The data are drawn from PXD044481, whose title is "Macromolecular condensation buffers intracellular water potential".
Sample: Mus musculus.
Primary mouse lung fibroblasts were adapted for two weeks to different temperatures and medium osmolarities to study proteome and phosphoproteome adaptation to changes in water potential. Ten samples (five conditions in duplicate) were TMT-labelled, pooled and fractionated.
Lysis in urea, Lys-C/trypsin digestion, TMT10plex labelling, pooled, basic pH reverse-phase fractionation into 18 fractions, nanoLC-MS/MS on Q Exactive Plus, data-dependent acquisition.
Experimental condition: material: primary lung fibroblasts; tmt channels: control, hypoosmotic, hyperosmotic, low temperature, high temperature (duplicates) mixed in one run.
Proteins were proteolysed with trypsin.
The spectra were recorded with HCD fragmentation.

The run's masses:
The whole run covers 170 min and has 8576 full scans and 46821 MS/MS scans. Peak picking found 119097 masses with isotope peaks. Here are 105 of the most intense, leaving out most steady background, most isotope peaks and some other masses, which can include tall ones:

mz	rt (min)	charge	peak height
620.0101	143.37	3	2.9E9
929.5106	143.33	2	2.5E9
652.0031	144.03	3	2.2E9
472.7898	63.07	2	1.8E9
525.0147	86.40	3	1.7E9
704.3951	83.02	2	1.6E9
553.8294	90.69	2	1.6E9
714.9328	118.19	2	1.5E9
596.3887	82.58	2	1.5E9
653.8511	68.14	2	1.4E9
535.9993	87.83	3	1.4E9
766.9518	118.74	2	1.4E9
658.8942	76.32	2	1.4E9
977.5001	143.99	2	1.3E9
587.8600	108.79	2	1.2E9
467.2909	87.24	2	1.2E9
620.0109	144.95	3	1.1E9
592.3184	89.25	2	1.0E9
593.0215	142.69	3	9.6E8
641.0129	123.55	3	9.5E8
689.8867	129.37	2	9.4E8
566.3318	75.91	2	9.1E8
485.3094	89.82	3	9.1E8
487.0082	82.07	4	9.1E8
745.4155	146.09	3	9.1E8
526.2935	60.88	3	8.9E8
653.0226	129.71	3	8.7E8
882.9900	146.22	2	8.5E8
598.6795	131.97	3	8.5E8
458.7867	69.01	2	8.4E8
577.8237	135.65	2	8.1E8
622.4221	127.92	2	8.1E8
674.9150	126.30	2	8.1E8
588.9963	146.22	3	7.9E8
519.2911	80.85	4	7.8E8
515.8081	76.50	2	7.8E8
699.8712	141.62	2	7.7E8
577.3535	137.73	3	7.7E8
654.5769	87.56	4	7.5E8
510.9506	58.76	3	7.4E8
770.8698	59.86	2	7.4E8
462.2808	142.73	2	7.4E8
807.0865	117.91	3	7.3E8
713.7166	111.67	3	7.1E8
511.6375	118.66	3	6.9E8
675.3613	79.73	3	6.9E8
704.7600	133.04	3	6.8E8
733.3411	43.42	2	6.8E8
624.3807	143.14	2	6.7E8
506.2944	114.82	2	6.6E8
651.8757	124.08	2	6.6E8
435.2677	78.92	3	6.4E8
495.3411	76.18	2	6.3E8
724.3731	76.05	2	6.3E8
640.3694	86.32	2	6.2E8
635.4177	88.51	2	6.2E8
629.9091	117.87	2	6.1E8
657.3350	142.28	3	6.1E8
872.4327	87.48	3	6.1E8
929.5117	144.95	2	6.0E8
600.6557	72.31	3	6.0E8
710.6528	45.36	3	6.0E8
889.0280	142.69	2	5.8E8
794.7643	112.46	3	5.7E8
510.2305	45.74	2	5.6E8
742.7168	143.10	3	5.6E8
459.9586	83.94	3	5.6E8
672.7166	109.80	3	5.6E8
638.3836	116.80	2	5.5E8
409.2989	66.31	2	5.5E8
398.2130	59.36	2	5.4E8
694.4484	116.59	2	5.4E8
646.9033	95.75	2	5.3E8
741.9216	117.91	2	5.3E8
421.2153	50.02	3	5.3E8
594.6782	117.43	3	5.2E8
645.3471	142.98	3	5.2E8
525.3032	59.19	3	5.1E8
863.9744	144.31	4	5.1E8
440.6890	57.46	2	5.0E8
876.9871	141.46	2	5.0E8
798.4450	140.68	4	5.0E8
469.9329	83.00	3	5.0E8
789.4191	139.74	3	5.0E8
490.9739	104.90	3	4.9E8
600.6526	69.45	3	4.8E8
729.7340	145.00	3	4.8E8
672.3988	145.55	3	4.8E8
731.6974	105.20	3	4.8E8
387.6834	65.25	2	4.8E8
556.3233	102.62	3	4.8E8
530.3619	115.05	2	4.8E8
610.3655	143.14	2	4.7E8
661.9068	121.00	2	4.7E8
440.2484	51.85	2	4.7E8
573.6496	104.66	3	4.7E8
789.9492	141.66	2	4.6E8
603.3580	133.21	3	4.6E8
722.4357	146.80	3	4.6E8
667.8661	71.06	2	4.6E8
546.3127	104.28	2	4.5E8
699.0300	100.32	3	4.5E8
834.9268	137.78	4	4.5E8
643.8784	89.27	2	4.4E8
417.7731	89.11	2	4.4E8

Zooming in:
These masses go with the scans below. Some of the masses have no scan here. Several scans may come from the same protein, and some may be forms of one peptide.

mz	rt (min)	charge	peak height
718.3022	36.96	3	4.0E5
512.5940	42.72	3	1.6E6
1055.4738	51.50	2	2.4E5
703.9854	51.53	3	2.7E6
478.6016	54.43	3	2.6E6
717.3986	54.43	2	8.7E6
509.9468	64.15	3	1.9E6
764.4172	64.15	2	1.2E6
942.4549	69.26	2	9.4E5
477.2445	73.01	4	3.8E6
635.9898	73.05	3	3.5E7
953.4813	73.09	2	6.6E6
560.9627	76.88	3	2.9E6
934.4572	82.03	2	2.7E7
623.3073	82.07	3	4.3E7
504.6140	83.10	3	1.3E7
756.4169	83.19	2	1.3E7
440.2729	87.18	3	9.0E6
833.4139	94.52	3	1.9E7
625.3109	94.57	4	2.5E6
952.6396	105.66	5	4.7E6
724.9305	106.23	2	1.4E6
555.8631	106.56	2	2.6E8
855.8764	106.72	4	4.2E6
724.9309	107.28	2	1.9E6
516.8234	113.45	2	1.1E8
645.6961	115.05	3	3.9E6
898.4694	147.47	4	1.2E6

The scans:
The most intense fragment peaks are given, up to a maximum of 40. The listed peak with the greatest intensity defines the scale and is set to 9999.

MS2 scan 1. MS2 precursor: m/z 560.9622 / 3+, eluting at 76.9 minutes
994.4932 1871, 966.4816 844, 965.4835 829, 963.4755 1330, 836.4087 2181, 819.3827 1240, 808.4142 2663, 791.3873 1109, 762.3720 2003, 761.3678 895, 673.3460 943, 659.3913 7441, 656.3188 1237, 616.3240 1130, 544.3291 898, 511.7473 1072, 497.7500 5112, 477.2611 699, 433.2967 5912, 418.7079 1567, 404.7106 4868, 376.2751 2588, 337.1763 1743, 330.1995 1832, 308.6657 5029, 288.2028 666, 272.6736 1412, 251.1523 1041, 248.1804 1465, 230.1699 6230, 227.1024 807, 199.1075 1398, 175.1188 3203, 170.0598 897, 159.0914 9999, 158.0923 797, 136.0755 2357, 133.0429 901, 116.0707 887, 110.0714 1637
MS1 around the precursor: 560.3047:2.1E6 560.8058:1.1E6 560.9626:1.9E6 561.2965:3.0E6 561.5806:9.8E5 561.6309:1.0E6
Putative peptide: (+229.16)-RDDGYWPEGK(+229.16) (confident, 99%)
From: Scaffold attachment factor B2 (Safb2, Q80YR5)
Ions assigned:
W immonium: 159.09
y4: 659.39
tag ion: 230.17
y2: 433.30
b3++: 308.67
a5: 808.41
y1: 376.28
Y immonium: 136.08
b5: 836.41
y4++: 330.20
b4++: 337.18
b5++: 418.71
internal PE-CO: 199.11
b5-NH3: 819.38
b4-NH3: 656.32
b3: 616.32
b6++: 511.75
b2++: 251.15
b4: 673.35
y3-H2O: 544.33
internal PE: 227.10

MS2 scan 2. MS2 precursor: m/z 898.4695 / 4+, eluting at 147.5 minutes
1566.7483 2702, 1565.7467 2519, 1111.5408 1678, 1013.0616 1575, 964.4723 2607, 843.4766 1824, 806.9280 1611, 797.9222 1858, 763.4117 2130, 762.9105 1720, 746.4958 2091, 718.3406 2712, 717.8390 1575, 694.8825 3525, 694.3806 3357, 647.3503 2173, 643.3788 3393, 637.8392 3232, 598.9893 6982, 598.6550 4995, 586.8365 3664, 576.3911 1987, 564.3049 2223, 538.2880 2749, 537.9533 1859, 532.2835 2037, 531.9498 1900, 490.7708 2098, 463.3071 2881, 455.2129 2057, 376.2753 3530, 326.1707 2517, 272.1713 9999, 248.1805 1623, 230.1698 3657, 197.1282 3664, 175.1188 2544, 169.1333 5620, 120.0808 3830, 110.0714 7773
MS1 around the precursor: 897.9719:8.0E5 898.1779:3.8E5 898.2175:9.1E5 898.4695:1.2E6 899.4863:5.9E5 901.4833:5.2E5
Putative peptide: (+229.16)-LTAEQAHFFLHSVTLVPVEEFSTEFVEPR selected as M+2 (fairly confident, 90%)
From: Laminin subunit alpha-5 (Lama5, Q61001)
Ions assigned:
y2: 272.17
H immonium: 110.07
internal VP-CO: 169.13
F immonium: 120.08
internal VP: 197.13
tag ion: 230.17
b10++ isotope: 694.88
b10++: 694.38
b9++: 637.84
b12+++ isotope: 538.29
y13 isotope: 1566.75
y8: 964.47
y1: 175.12
y13: 1565.75
internal PVE: 326.17
b8++: 564.30
y5: 647.35
b11++ isotope: 763.41
b7++: 490.77
internal PVEE: 455.21
b12+++: 537.95
b6: 843.48
b11++: 762.91
y9: 1111.54

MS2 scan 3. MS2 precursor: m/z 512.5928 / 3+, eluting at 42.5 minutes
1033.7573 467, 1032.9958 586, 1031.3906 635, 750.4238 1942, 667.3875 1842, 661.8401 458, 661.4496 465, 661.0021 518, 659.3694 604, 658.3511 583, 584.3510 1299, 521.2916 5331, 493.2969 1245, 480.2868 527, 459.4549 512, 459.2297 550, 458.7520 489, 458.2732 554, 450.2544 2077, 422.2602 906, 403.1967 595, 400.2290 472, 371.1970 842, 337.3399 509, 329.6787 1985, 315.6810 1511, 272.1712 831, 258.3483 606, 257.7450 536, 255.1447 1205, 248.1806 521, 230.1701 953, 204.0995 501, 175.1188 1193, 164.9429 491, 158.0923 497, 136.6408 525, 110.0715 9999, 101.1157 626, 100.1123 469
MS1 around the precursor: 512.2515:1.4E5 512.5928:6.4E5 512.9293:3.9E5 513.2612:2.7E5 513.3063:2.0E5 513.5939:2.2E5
Putative peptide: (+229.16)-GYAHM(+15.99)M(+15.99)AIQPR (confident, 99%)
From: Laminin subunit alpha-5 (Lama5, Q61001)
Ions assigned:
H immonium: 110.07
b3: 521.29
b2: 450.25
b4++: 329.68
y6-CH4SO: 667.39
y5: 584.35
a3: 493.30
y2-NH3: 255.14
y1: 175.12
tag ion: 230.17
a2: 422.26
y2: 272.17
b5++: 403.20
b4: 658.35
y1-NH3: 158.09
y3: 400.23

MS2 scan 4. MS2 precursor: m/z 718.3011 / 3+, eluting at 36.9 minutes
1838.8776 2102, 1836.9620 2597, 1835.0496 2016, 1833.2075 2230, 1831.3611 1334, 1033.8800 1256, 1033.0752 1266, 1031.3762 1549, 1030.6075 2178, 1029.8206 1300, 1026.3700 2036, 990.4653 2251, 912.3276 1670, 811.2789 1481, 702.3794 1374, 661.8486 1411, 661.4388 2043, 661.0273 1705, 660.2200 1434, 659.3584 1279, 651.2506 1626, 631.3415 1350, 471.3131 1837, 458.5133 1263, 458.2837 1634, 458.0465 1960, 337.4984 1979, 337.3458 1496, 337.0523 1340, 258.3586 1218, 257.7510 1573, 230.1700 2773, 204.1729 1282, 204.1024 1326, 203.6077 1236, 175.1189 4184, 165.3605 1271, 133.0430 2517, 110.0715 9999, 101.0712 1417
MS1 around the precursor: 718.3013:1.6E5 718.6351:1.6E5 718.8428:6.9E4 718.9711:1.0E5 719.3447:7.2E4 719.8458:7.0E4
Putative peptide: (+229.16)-LQC(+57.02)AC(+57.02)QHNTC(+57.02)GGSC(+57.02)DR (confident, 99%)
From: Laminin subunit alpha-5 (Lama5, Q61001)
Ions assigned:
H immonium: 110.07
y1: 175.12
tag ion: 230.17
C(cam) immonium: 133.04
b6: 990.47
y9: 1026.37
b2: 471.31
y8: 912.33
y6: 651.25
y7: 811.28
Q immonium: 101.07
b4: 702.38
b3: 631.34

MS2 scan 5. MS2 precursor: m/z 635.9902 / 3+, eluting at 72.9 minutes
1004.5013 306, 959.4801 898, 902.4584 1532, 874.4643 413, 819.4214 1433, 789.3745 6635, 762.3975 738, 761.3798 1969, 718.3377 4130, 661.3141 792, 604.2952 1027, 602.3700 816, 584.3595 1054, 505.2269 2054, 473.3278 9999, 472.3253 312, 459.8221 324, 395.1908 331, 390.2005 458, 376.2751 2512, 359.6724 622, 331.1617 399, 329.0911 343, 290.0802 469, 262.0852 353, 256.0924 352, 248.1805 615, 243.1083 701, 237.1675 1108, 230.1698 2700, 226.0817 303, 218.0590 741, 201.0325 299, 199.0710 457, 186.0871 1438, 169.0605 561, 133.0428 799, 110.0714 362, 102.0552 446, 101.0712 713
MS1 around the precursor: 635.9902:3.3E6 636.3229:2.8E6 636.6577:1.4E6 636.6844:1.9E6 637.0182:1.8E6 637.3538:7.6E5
Putative peptide: (+229.16)-C(+57.02)DVGGALGQGC(+57.02)EPK(+229.16) (confident, 99%)
From: Laminin subunit alpha-5 (Lama5, Q61001)
Ions assigned:
y2: 473.33
b6: 789.37
b5: 718.34
tag ion: 230.17
y1: 376.28
b2: 505.23
a6: 761.38
b7: 902.46
internal GQ: 186.09
y5: 819.42
y2++: 237.17
y3-H2O: 584.36
b3: 604.30
b8: 959.48
y3: 602.37
C(cam) immonium: 133.04
b4: 661.31
internal GC(+57.02): 218.06
y4: 762.40
Q immonium: 101.07
internal GQG: 243.11
internal C(+57.02)E: 290.08
b1: 390.20
E immonium: 102.06
a7: 874.46
internal C(+57.02)E-CO: 262.09
y7: 1004.50

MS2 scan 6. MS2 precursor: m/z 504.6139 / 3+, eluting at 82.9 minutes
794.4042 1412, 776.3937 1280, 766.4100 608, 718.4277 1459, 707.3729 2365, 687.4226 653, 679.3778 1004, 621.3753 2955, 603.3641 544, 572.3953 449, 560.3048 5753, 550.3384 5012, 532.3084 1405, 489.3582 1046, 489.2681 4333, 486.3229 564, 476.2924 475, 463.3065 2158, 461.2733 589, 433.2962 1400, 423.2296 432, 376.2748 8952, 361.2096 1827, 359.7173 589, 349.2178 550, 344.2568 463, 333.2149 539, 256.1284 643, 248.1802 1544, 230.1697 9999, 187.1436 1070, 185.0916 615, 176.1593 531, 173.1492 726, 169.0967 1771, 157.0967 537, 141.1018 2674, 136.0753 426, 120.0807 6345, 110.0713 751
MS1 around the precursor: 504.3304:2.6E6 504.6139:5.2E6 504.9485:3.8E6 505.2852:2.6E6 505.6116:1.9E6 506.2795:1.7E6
Putative peptide: (+229.16)-MQAFSPASSK(+229.16) (confident, 99%)
From: Laminin subunit alpha-5 (Lama5, Q61001)
Ions assigned:
tag ion: 230.17
y1: 376.27
F immonium: 120.08
b3: 560.30
y3: 550.34
b2: 489.27
y4: 621.38
internal PA-CO: 141.10
b4: 707.37
y2: 463.31
b1: 361.21
internal PA: 169.10
y5: 718.43
b5: 794.40
a3: 532.31
b5-H2O: 776.39
a4: 679.38
internal SPA: 256.13
internal SP: 185.09
a5: 766.41
a2: 461.27
y5++: 359.72
y4-H2O: 603.36
a1: 333.21
internal SP-CO: 157.10

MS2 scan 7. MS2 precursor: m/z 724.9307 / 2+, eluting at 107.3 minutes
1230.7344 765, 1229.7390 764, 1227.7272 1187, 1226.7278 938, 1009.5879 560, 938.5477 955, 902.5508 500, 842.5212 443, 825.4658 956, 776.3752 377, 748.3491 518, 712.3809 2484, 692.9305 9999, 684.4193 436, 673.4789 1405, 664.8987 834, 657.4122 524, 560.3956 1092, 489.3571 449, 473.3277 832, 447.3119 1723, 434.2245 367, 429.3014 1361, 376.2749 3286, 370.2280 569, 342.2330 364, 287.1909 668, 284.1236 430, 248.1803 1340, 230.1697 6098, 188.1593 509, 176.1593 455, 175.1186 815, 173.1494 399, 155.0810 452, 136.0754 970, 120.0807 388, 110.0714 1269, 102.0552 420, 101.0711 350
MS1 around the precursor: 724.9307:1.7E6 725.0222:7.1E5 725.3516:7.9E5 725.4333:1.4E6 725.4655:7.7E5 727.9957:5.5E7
Putative peptide: (+229.16)-GM(+15.99)INDLLAK(+229.16) (confident, 99%)
From: Plasminogen activator inhibitor 1 (Serpine1, P22777)
Ions assigned:
prec-CH4SO++: 692.93
tag ion: 230.17
y1: 376.27
b5-CH4SO: 712.38
y2: 447.31
y4: 673.48
y2-H2O: 429.30
y3: 560.40
b6-CH4SO: 825.47
b7-CH4SO: 938.55
b1: 287.19
b2-CH4SO: 370.23
b8-CH4SO: 1009.59
y6: 902.55
b5: 776.38
b2: 434.22

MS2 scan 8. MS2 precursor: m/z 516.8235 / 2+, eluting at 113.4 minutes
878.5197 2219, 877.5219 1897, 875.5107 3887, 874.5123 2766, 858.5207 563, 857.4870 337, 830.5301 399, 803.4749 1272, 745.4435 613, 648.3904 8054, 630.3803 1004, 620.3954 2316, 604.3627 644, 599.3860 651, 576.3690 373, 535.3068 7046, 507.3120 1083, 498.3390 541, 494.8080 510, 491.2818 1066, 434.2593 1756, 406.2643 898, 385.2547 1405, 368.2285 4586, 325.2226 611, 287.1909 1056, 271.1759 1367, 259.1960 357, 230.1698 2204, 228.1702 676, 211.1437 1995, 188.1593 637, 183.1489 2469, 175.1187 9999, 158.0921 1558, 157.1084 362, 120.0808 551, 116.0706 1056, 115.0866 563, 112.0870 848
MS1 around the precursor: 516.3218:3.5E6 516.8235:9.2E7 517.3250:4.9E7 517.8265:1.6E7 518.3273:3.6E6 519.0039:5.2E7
Putative peptide: (+229.16)-GFTLPLR (confident, 99%)
From: Plasminogen activator inhibitor 1 (Serpine1, P22777)
Ions assigned:
y1: 175.12
b4: 648.39
b3: 535.31
y3-NH3: 368.23
internal LP-CO: 183.15
a4: 620.40
tag ion: 230.17
internal LP: 211.14
b2: 434.26
y1-NH3: 158.09
y3: 385.25
y2-NH3: 271.18
a3: 507.31
b1: 287.19
b4-H2O: 630.38
a2: 406.26
R-NH3 immonium: 112.09
y5: 599.39
b5: 745.44
b6: 858.52
F immonium: 120.08
y4: 498.34
a6: 830.53
y1-H2O: 157.11
a1: 259.20

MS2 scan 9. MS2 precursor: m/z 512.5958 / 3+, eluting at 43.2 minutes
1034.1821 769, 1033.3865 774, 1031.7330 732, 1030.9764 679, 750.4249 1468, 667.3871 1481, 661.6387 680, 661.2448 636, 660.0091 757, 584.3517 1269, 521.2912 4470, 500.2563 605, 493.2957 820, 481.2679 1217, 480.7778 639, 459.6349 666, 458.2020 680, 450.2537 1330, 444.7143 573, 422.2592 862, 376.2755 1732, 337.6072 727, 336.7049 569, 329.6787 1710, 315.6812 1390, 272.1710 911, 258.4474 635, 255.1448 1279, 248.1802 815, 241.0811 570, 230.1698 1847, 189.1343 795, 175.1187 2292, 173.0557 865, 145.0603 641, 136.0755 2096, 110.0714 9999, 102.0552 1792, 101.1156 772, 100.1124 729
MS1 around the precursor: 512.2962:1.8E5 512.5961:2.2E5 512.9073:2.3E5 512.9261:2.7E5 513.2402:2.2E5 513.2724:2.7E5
The same precursor as scan 3. Shared peaks include scan 3's b2, b3, b4++, y1, y2 and y5.
Putative peptide: (+229.16)-GYAHM(+15.99)M(+15.99)AIQPR (fairly confident, 90%)
From: Laminin subunit alpha-5 (Lama5, Q61001)
Ions assigned:
H immonium: 110.07
b3: 521.29
y1: 175.12
Y immonium: 136.08
tag ion: 230.17
b4++: 329.68
y6-CH4SO: 667.39
b2: 450.25
y2-NH3: 255.14
y5: 584.35
y2: 272.17
a2: 422.26
a3: 493.30

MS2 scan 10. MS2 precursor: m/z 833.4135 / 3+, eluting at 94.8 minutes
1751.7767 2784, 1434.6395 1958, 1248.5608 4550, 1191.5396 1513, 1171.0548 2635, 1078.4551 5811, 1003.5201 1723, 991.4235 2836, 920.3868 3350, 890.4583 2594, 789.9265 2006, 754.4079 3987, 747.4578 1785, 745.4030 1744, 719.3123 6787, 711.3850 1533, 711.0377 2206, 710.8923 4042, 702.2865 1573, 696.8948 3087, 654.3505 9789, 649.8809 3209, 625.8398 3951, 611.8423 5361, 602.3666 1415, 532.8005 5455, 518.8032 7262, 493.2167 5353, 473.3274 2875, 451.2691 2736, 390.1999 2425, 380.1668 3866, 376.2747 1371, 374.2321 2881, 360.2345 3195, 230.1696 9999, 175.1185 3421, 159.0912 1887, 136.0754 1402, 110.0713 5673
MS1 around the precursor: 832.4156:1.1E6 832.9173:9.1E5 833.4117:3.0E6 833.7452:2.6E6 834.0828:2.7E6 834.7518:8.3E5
Putative peptide: (+229.16)-C(+57.02)K(+229.16)PGYWGLSASNPEGC(+57.02)TR (confident, 99%)
From: Laminin subunit alpha-5 (Lama5, Q61001)
Ions assigned:
tag ion: 230.17
b7++: 654.35
y6: 719.31
y10: 1078.46
b5++: 532.80
y4: 493.22
y12: 1248.56
b8++: 710.89
b9++: 754.41
b6++: 625.84
y1: 175.12
y8: 920.39
b2++: 374.23
y9: 991.42
y16: 1751.78
b4++: 451.27
b12++: 890.46
b1: 390.20
b10++: 789.93
y13: 1434.64
W immonium: 159.09
b2: 747.46
b9-H2O++: 745.40
b14++: 1003.52
y6-NH3: 702.29
y11: 1191.54
Y immonium: 136.08

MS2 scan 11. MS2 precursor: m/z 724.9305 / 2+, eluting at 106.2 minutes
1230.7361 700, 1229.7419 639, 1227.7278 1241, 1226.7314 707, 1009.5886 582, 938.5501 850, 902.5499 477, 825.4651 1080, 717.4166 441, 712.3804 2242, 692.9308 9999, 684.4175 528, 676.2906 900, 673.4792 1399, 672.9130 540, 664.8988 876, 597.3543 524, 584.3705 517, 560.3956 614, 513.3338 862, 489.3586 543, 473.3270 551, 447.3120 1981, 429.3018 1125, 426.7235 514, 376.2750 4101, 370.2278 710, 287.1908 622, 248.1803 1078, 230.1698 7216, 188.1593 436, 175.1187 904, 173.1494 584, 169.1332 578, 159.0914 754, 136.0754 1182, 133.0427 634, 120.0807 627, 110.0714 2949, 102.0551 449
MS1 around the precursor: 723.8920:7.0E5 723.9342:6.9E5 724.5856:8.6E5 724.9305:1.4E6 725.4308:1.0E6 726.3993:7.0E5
Same precursor as scan 7. Shared peaks include scan 7's b1, y1, y2, y3, y4 and y6.
Putative peptide: (+229.16)-GM(+15.99)INDLLAK(+229.16) (confident, 99%)
From: Plasminogen activator inhibitor 1 (Serpine1, P22777)
Ions assigned:
prec-CH4SO++: 692.93
tag ion: 230.17
y1: 376.28
b5-CH4SO: 712.38
y2: 447.31
y4: 673.48
y2-H2O: 429.30
b6-CH4SO: 825.47
b7-CH4SO: 938.55
b2-CH4SO: 370.23
b1: 287.19
y3: 560.40
b8-CH4SO: 1009.59
b4-CH4SO: 597.35
y6: 902.55

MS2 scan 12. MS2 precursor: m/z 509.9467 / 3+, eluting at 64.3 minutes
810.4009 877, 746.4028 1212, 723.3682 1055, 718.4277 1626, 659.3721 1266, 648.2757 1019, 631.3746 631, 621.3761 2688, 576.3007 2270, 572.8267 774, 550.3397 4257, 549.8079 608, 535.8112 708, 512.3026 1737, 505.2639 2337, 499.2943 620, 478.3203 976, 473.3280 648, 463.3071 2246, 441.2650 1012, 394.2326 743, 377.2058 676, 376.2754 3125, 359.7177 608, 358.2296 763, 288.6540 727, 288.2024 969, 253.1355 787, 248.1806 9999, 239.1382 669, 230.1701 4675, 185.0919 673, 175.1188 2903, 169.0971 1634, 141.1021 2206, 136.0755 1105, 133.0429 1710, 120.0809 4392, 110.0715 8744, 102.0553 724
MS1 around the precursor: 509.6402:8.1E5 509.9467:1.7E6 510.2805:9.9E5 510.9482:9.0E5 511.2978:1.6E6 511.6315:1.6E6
Against scan 6, this peptide measures about 16.00 Da heavier. Recurring here: that scan's y1, y2, y3, y4, y5 and y5++. Shifted by that mass: that scan's b1 to 377.21, b2 to 505.26, b3 to 576.30, b4 to 723.37, b5 to 810.40.
Putative peptide: (+229.16)-M(+15.99)QAFSPASSK(+229.16) (confident, 99%)
From: Laminin subunit alpha-5 (Lama5, Q61001)
Ions assigned:
tag ion: 230.17
F immonium: 120.08
y3: 550.34
y1: 376.28
y4: 621.38
b2: 505.26
b3: 576.30
y2: 463.31
b3-CH4SO: 512.30
y5: 718.43
b4-CH4SO: 659.37
b5-CH4SO: 746.40
b4: 723.37
b2-CH4SO: 441.27
b5: 810.40
y6-H2O++: 394.23
b1: 377.21
y5++: 359.72

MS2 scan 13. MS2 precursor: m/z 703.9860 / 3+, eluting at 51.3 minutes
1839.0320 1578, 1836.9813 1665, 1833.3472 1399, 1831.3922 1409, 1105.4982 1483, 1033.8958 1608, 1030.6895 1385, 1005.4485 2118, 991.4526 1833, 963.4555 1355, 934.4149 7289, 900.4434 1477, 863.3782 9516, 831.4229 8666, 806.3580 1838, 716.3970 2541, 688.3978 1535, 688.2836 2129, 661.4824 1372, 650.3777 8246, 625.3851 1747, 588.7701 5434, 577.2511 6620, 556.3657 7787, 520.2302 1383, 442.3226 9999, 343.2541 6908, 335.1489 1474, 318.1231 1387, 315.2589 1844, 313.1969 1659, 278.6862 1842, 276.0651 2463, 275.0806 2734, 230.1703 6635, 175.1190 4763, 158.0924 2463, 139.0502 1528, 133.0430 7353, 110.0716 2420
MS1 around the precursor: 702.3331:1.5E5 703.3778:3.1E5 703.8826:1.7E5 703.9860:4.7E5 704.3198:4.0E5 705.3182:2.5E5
Putative peptide: (+229.16)-IVNC(+57.02)DC(+57.02)NAAGTQGNAC(+57.02)R (confident, 99%)
From: Laminin subunit alpha-5 (Lama5, Q61001)
Ions assigned:
b2: 442.32
y8: 863.38
b5: 831.42
b3: 556.37
C(cam) immonium: 133.04
y9: 934.41
b1: 343.25
tag ion: 230.17
y5: 577.25
y1: 175.12
internal NC(+57.02): 275.08
b4: 716.40
y1-NH3: 158.09
internal C(+57.02)D: 276.07
y6-NH3: 688.28
y10: 1005.45
a1: 315.26
y7: 806.36
b6: 991.45
a4: 688.40
b7: 1105.50
y2: 335.15
y2-NH3: 318.12
y4: 520.23
a6: 963.46

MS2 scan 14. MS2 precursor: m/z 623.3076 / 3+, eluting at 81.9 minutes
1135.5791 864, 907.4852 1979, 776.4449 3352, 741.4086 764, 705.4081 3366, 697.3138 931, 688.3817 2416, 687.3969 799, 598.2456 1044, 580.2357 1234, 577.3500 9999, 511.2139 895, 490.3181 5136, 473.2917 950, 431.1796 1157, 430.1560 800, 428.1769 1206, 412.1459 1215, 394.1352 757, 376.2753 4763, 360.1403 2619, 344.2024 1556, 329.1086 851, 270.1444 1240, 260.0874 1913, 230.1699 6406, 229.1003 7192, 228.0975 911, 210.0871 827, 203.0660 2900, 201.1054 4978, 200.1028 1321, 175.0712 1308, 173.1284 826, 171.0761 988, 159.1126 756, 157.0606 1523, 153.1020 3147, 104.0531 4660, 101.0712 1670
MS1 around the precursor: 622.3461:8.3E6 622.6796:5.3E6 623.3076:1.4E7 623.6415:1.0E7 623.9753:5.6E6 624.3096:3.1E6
Putative peptide: SDGSTVSVPMMAQSNK(+229.16) (confident, 99%)
From: Plasminogen activator inhibitor 1 (Serpine1, P22777)
Ions assigned:
y3: 577.35
internal PM: 229.10
tag ion: 230.17
y2: 490.32
internal PM-CO: 201.11
y1: 376.28
M immonium: 104.05
y4: 705.41
y5: 776.44
b2: 203.07
internal PMM: 360.14
y4-NH3: 688.38
y6: 907.49
b3: 260.09
Q immonium: 101.07
y4-H2O++: 344.20
internal AQ: 200.10
a2: 175.07
internal PMMA: 431.18
y2-NH3: 473.29
y8: 1135.58
b4-H2O: 329.11
b5-H2O: 430.16
y4-H2O: 687.40

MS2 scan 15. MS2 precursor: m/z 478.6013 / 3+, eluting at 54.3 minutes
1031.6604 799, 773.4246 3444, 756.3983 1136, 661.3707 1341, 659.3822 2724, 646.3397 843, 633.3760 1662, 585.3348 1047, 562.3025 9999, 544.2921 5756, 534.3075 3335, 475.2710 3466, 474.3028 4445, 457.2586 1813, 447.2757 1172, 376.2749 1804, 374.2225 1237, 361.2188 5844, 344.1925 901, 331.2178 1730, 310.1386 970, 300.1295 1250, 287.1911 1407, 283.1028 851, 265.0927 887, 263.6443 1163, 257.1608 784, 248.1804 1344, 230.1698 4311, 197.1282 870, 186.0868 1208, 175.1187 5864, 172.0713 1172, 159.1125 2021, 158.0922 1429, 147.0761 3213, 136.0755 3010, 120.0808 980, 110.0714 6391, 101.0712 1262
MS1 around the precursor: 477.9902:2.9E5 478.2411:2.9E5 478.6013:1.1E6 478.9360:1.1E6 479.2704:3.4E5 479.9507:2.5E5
Putative peptide: (+229.16)-GSTSVNGQISVR (confident, 99%)
From: Laminin subunit alpha-5 (Lama5, Q61001)
Ions assigned:
b4: 562.30
y1: 175.12
y3: 361.22
b4-H2O: 544.29
y4: 474.30
tag ion: 230.17
b3: 475.27
y7: 773.42
a4: 534.31
y6: 659.38
b3-H2O: 457.26
a5: 633.38
y1-NH3: 158.09
b1: 287.19
b5: 661.37
Q immonium: 101.07
internal NGQ: 300.13
b2: 374.22
internal GQ: 186.09
a3: 447.28
internal NG: 172.07
y7-NH3: 756.40
y5-NH3: 585.33
y3-NH3: 344.19
y2-NH3: 257.16

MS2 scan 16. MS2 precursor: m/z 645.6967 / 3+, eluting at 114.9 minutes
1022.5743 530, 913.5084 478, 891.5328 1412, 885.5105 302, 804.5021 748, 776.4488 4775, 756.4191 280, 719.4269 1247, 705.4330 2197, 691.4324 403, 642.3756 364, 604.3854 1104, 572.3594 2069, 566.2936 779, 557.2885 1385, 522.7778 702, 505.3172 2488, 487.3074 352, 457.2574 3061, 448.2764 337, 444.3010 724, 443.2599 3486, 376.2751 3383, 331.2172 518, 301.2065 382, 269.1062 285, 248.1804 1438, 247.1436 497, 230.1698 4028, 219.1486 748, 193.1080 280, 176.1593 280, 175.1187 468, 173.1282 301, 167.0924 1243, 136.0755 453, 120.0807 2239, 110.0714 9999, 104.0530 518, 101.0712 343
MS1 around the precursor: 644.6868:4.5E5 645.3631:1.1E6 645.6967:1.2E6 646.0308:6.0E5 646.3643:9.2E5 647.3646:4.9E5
Putative peptide: (+229.16)-TLQFGHMSVTVEK(+229.16) (confident, 99%)
From: Laminin subunit alpha-5 (Lama5, Q61001)
Ions assigned:
H immonium: 110.07
b5: 776.45
tag ion: 230.17
y1: 376.28
b6++: 457.26
y2: 505.32
F immonium: 120.08
y4: 705.43
b3: 572.36
y6: 891.53
b8-H2O++: 557.29
b4: 719.43
y3: 604.39
b8++: 566.29
y5: 804.50
b2: 444.30
b7++: 522.78
y7: 1022.57
M immonium: 104.05
b1: 331.22
b6: 913.51
a4: 691.43
y2-H2O: 487.31
Q immonium: 101.07
a6: 885.51
internal HM: 269.11

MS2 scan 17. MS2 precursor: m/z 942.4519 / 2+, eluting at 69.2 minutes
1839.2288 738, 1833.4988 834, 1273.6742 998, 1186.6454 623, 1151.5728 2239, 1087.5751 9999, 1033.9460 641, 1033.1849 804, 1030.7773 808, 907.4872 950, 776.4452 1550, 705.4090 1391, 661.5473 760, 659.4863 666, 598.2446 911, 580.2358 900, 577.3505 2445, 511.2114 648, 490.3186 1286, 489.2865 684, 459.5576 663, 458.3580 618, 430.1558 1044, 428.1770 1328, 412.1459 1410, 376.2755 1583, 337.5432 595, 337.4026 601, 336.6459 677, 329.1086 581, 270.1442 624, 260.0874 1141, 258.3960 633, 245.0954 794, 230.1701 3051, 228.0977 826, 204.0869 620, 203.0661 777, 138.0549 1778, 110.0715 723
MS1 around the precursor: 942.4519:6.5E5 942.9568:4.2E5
Relative to scan 14, this peptide measures about 15.99 Da heavier. Shared peaks include that scan's b2, b3, y1, y2, y3, y4, y5 and y6. Shifted by that mass: that scan's y8 to 1151.57.
Putative peptide: SDGSTVSVPM(+15.99)MAQSNK(+229.16) (leaning, 70%); SDGSTVSVP(+15.99)MMAQSNK(+229.16) (doubtful, 25%)
From: Plasminogen activator inhibitor 1 (Serpine1, P22777)
Ions assigned (top candidate):
y8-CH4SO: 1087.58
tag ion: 230.17
y3: 577.35
y8: 1151.57
y1: 376.28
y5: 776.45
y4: 705.41
y2: 490.32
b3: 260.09
b5-H2O: 430.16
y10-CH4SO: 1273.67
y6: 907.49
b2: 203.07
y9-CH4SO: 1186.65
b4-H2O: 329.11

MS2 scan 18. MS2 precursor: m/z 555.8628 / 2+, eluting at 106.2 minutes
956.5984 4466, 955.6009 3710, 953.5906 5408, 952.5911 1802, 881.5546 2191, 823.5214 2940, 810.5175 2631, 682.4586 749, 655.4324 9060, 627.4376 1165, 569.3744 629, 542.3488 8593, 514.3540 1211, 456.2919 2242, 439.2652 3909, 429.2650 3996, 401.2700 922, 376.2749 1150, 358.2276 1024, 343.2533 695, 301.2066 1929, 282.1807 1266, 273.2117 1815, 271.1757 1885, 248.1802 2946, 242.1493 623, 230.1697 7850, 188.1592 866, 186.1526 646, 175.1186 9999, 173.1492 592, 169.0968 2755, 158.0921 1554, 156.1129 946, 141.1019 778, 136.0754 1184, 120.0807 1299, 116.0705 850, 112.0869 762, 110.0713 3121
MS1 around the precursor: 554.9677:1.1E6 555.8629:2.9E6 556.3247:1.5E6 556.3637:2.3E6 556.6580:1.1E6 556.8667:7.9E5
Putative peptide: (+229.16)-AGALLPAIR (confident, 99%)
From: Laminin subunit alpha-5 (Lama5, Q61001)
Ions assigned:
y1: 175.12
b5: 655.43
b4: 542.35
tag ion: 230.17
b3: 429.27
y4-NH3: 439.27
b7: 823.52
internal PA: 169.10
y8: 810.52
y4: 456.29
b1: 301.21
y2-NH3: 271.18
a1: 273.21
y1-NH3: 158.09
internal LPA: 282.18
a4: 514.35
a5: 627.44
b2: 358.23
a3: 401.27
internal PA-CO: 141.10
R-NH3 immonium: 112.09
y6: 682.46
y5: 569.37
internal GAL: 242.15

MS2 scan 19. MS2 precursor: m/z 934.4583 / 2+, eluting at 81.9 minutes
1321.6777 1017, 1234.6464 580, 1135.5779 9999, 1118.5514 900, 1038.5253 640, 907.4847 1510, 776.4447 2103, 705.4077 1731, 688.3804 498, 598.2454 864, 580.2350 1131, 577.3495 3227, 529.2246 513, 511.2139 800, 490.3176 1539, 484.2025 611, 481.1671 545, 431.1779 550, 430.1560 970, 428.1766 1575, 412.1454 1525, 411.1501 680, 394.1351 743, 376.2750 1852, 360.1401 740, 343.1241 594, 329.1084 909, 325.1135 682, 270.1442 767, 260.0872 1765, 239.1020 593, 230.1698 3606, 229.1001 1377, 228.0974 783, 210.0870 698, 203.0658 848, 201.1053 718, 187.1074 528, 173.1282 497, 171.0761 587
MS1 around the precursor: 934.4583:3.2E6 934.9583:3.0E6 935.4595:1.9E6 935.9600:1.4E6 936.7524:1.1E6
The same neutral mass as scan 14, at another charge and at about the same time. Shared peaks include that scan's b3, y1, y2, y3, y4, y5, y6 and y8.
Putative peptide: SDGSTVSVPMMAQSNK(+229.16) (confident, 99%)
From: Plasminogen activator inhibitor 1 (Serpine1, P22777)
Ions assigned:
y8: 1135.58
tag ion: 230.17
y3: 577.35
y5: 776.44
y1: 376.28
b3: 260.09
y4: 705.41
y2: 490.32
y6: 907.48
internal PM: 229.10
y10: 1321.68
b5-H2O: 430.16
b4-H2O: 329.11
y8-NH3: 1118.55
b2: 203.07
internal PMM: 360.14
internal PM-CO: 201.11
y7: 1038.53
y9: 1234.65
internal PMMA: 431.18
internal VS: 187.11
b6-H2O: 529.22
y4-NH3: 688.38

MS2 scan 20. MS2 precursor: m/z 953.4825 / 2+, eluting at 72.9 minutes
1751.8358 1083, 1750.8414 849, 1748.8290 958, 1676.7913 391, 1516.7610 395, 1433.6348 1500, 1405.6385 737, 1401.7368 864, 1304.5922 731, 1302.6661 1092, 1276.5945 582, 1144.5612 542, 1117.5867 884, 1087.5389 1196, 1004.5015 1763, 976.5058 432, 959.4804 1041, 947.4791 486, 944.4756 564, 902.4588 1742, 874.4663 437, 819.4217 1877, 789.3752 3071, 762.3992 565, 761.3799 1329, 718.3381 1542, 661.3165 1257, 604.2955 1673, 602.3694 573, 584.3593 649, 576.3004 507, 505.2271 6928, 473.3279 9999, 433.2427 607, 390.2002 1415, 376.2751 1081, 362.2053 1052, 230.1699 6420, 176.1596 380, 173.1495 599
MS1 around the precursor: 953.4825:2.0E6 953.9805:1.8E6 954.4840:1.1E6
Same neutral mass as scan 5, in a different charge state and at about the same time. The peaks in common include scan 5's b7, b8, y1, y2, y3, y4, y5 and y7.
Putative peptide: (+229.16)-C(+57.02)DVGGALGQGC(+57.02)EPK(+229.16) (confident, 99%)
From: Laminin subunit alpha-5 (Lama5, Q61001)
Ions assigned:
y2: 473.33
b2: 505.23
tag ion: 230.17
b6: 789.38
y5: 819.42
y7: 1004.50
b7: 902.46
b3: 604.30
b5: 718.34
b12: 1433.63
b1: 390.20
a6: 761.38
b4: 661.32
b9: 1087.54
y11: 1302.67
y1: 376.28
a1: 362.21
b8: 959.48
y8: 1117.59
y12: 1401.74
a12: 1405.64
b11: 1304.59
y3-H2O: 584.36
a11: 1276.59
y3: 602.37
y4: 762.40
prec-H2O++: 944.48
b10: 1144.56
a3: 576.30
y6: 947.48
a7: 874.47
y13: 1516.76

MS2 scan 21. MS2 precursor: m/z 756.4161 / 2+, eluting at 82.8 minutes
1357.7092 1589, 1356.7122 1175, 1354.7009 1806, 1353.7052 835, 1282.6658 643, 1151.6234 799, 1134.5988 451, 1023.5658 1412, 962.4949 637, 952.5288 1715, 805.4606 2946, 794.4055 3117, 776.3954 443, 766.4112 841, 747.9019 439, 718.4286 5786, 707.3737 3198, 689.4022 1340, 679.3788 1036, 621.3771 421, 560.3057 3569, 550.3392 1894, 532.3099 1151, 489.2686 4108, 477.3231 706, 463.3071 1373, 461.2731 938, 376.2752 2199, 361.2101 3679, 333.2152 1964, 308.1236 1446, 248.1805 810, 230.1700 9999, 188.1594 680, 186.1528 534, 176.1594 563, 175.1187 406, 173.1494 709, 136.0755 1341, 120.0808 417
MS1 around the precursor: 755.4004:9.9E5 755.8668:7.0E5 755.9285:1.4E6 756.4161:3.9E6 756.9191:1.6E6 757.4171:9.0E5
Same neutral mass as scan 6, in a different charge state and at about the same time. Shared peaks include that scan's b3, b4, b5, y1, y2, y3, y4 and y5.
Putative peptide: (+229.16)-MQAFSPASSK(+229.16) (confident, 99%)
From: Laminin subunit alpha-5 (Lama5, Q61001)
Ions assigned:
tag ion: 230.17
y5: 718.43
b2: 489.27
b1: 361.21
b3: 560.31
b4: 707.37
b5: 794.41
y6: 805.46
y1: 376.28
a1: 333.22
y3: 550.34
y7: 952.53
y8: 1023.57
y2: 463.31
a3: 532.31
a4: 679.38
a2: 461.27
a5: 766.41
y9: 1151.62
b7: 962.49
y9-NH3: 1134.60
b5-H2O: 776.40
prec-NH3++: 747.90
y4: 621.38
F immonium: 120.08

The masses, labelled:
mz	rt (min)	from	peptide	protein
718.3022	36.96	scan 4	(+229.16)-LQC(+57.02)AC(+57.02)QHNTC(+57.02)GGSC(+57.02)DR	Lama5
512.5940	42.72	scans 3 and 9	(+229.16)-GYAHM(+15.99)M(+15.99)AIQPR	Lama5
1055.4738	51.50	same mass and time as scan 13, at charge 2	(+229.16)-IVNC(+57.02)DC(+57.02)NAAGTQGNAC(+57.02)R	Lama5
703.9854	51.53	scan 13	(+229.16)-IVNC(+57.02)DC(+57.02)NAAGTQGNAC(+57.02)R	Lama5
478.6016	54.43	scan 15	(+229.16)-GSTSVNGQISVR	Lama5
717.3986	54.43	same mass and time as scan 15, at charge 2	(+229.16)-GSTSVNGQISVR	Lama5
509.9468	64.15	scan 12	(+229.16)-M(+15.99)QAFSPASSK(+229.16)	Lama5
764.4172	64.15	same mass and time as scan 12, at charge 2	(+229.16)-M(+15.99)QAFSPASSK(+229.16)	Lama5
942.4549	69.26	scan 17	SDGSTVSVPM(+15.99)MAQSNK(+229.16) (site uncertain)	Serpine1
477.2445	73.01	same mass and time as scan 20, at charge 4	(+229.16)-C(+57.02)DVGGALGQGC(+57.02)EPK(+229.16)	Lama5
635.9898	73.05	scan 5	(+229.16)-C(+57.02)DVGGALGQGC(+57.02)EPK(+229.16)	Lama5
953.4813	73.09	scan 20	(+229.16)-C(+57.02)DVGGALGQGC(+57.02)EPK(+229.16)	Lama5
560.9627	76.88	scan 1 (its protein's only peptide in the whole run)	(+229.16)-RDDGYWPEGK(+229.16)	Safb2 (rests on one peptide)
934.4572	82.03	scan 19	SDGSTVSVPMMAQSNK(+229.16)	Serpine1
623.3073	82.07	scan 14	SDGSTVSVPMMAQSNK(+229.16)	Serpine1
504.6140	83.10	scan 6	(+229.16)-MQAFSPASSK(+229.16)	Lama5
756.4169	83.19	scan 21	(+229.16)-MQAFSPASSK(+229.16)	Lama5
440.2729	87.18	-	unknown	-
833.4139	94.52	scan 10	(+229.16)-C(+57.02)K(+229.16)PGYWGLSASNPEGC(+57.02)TR	Lama5
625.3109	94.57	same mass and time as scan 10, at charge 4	(+229.16)-C(+57.02)K(+229.16)PGYWGLSASNPEGC(+57.02)TR	Lama5
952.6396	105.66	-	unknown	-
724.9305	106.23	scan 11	(+229.16)-GM(+15.99)INDLLAK(+229.16)	Serpine1
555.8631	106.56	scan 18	(+229.16)-AGALLPAIR	Lama5
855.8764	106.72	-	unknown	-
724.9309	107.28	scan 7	(+229.16)-GM(+15.99)INDLLAK(+229.16)	Serpine1
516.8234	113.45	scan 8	(+229.16)-GFTLPLR	Serpine1
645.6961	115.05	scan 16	(+229.16)-TLQFGHMSVTVEK(+229.16)	Lama5
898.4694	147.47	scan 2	(+229.16)-LTAEQAHFFLHSVTLVPVEEFSTEFVEPR selected as M+2	Lama5

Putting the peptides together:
- Scans 2, 3, 4, 5, 6, 9, 10, 12, 13, 15, 16, 18, 20 and 21: 10 peptides of Laminin subunit alpha-5 (Lama5, Q61001). These scans cover residues 325-340, 497-513, 764-781, 836-849, 910-920, 943-954, 1180-1208, 2183-2191, 2474-2483 and 2840-2852 of its 3718 residues.
- Scans 7, 8, 11, 14, 17 and 19: 3 peptides of Plasminogen activator inhibitor 1 (Serpine1, P22777). These scans cover residues 21-27, 169-177 and 215-230 of its 402 residues.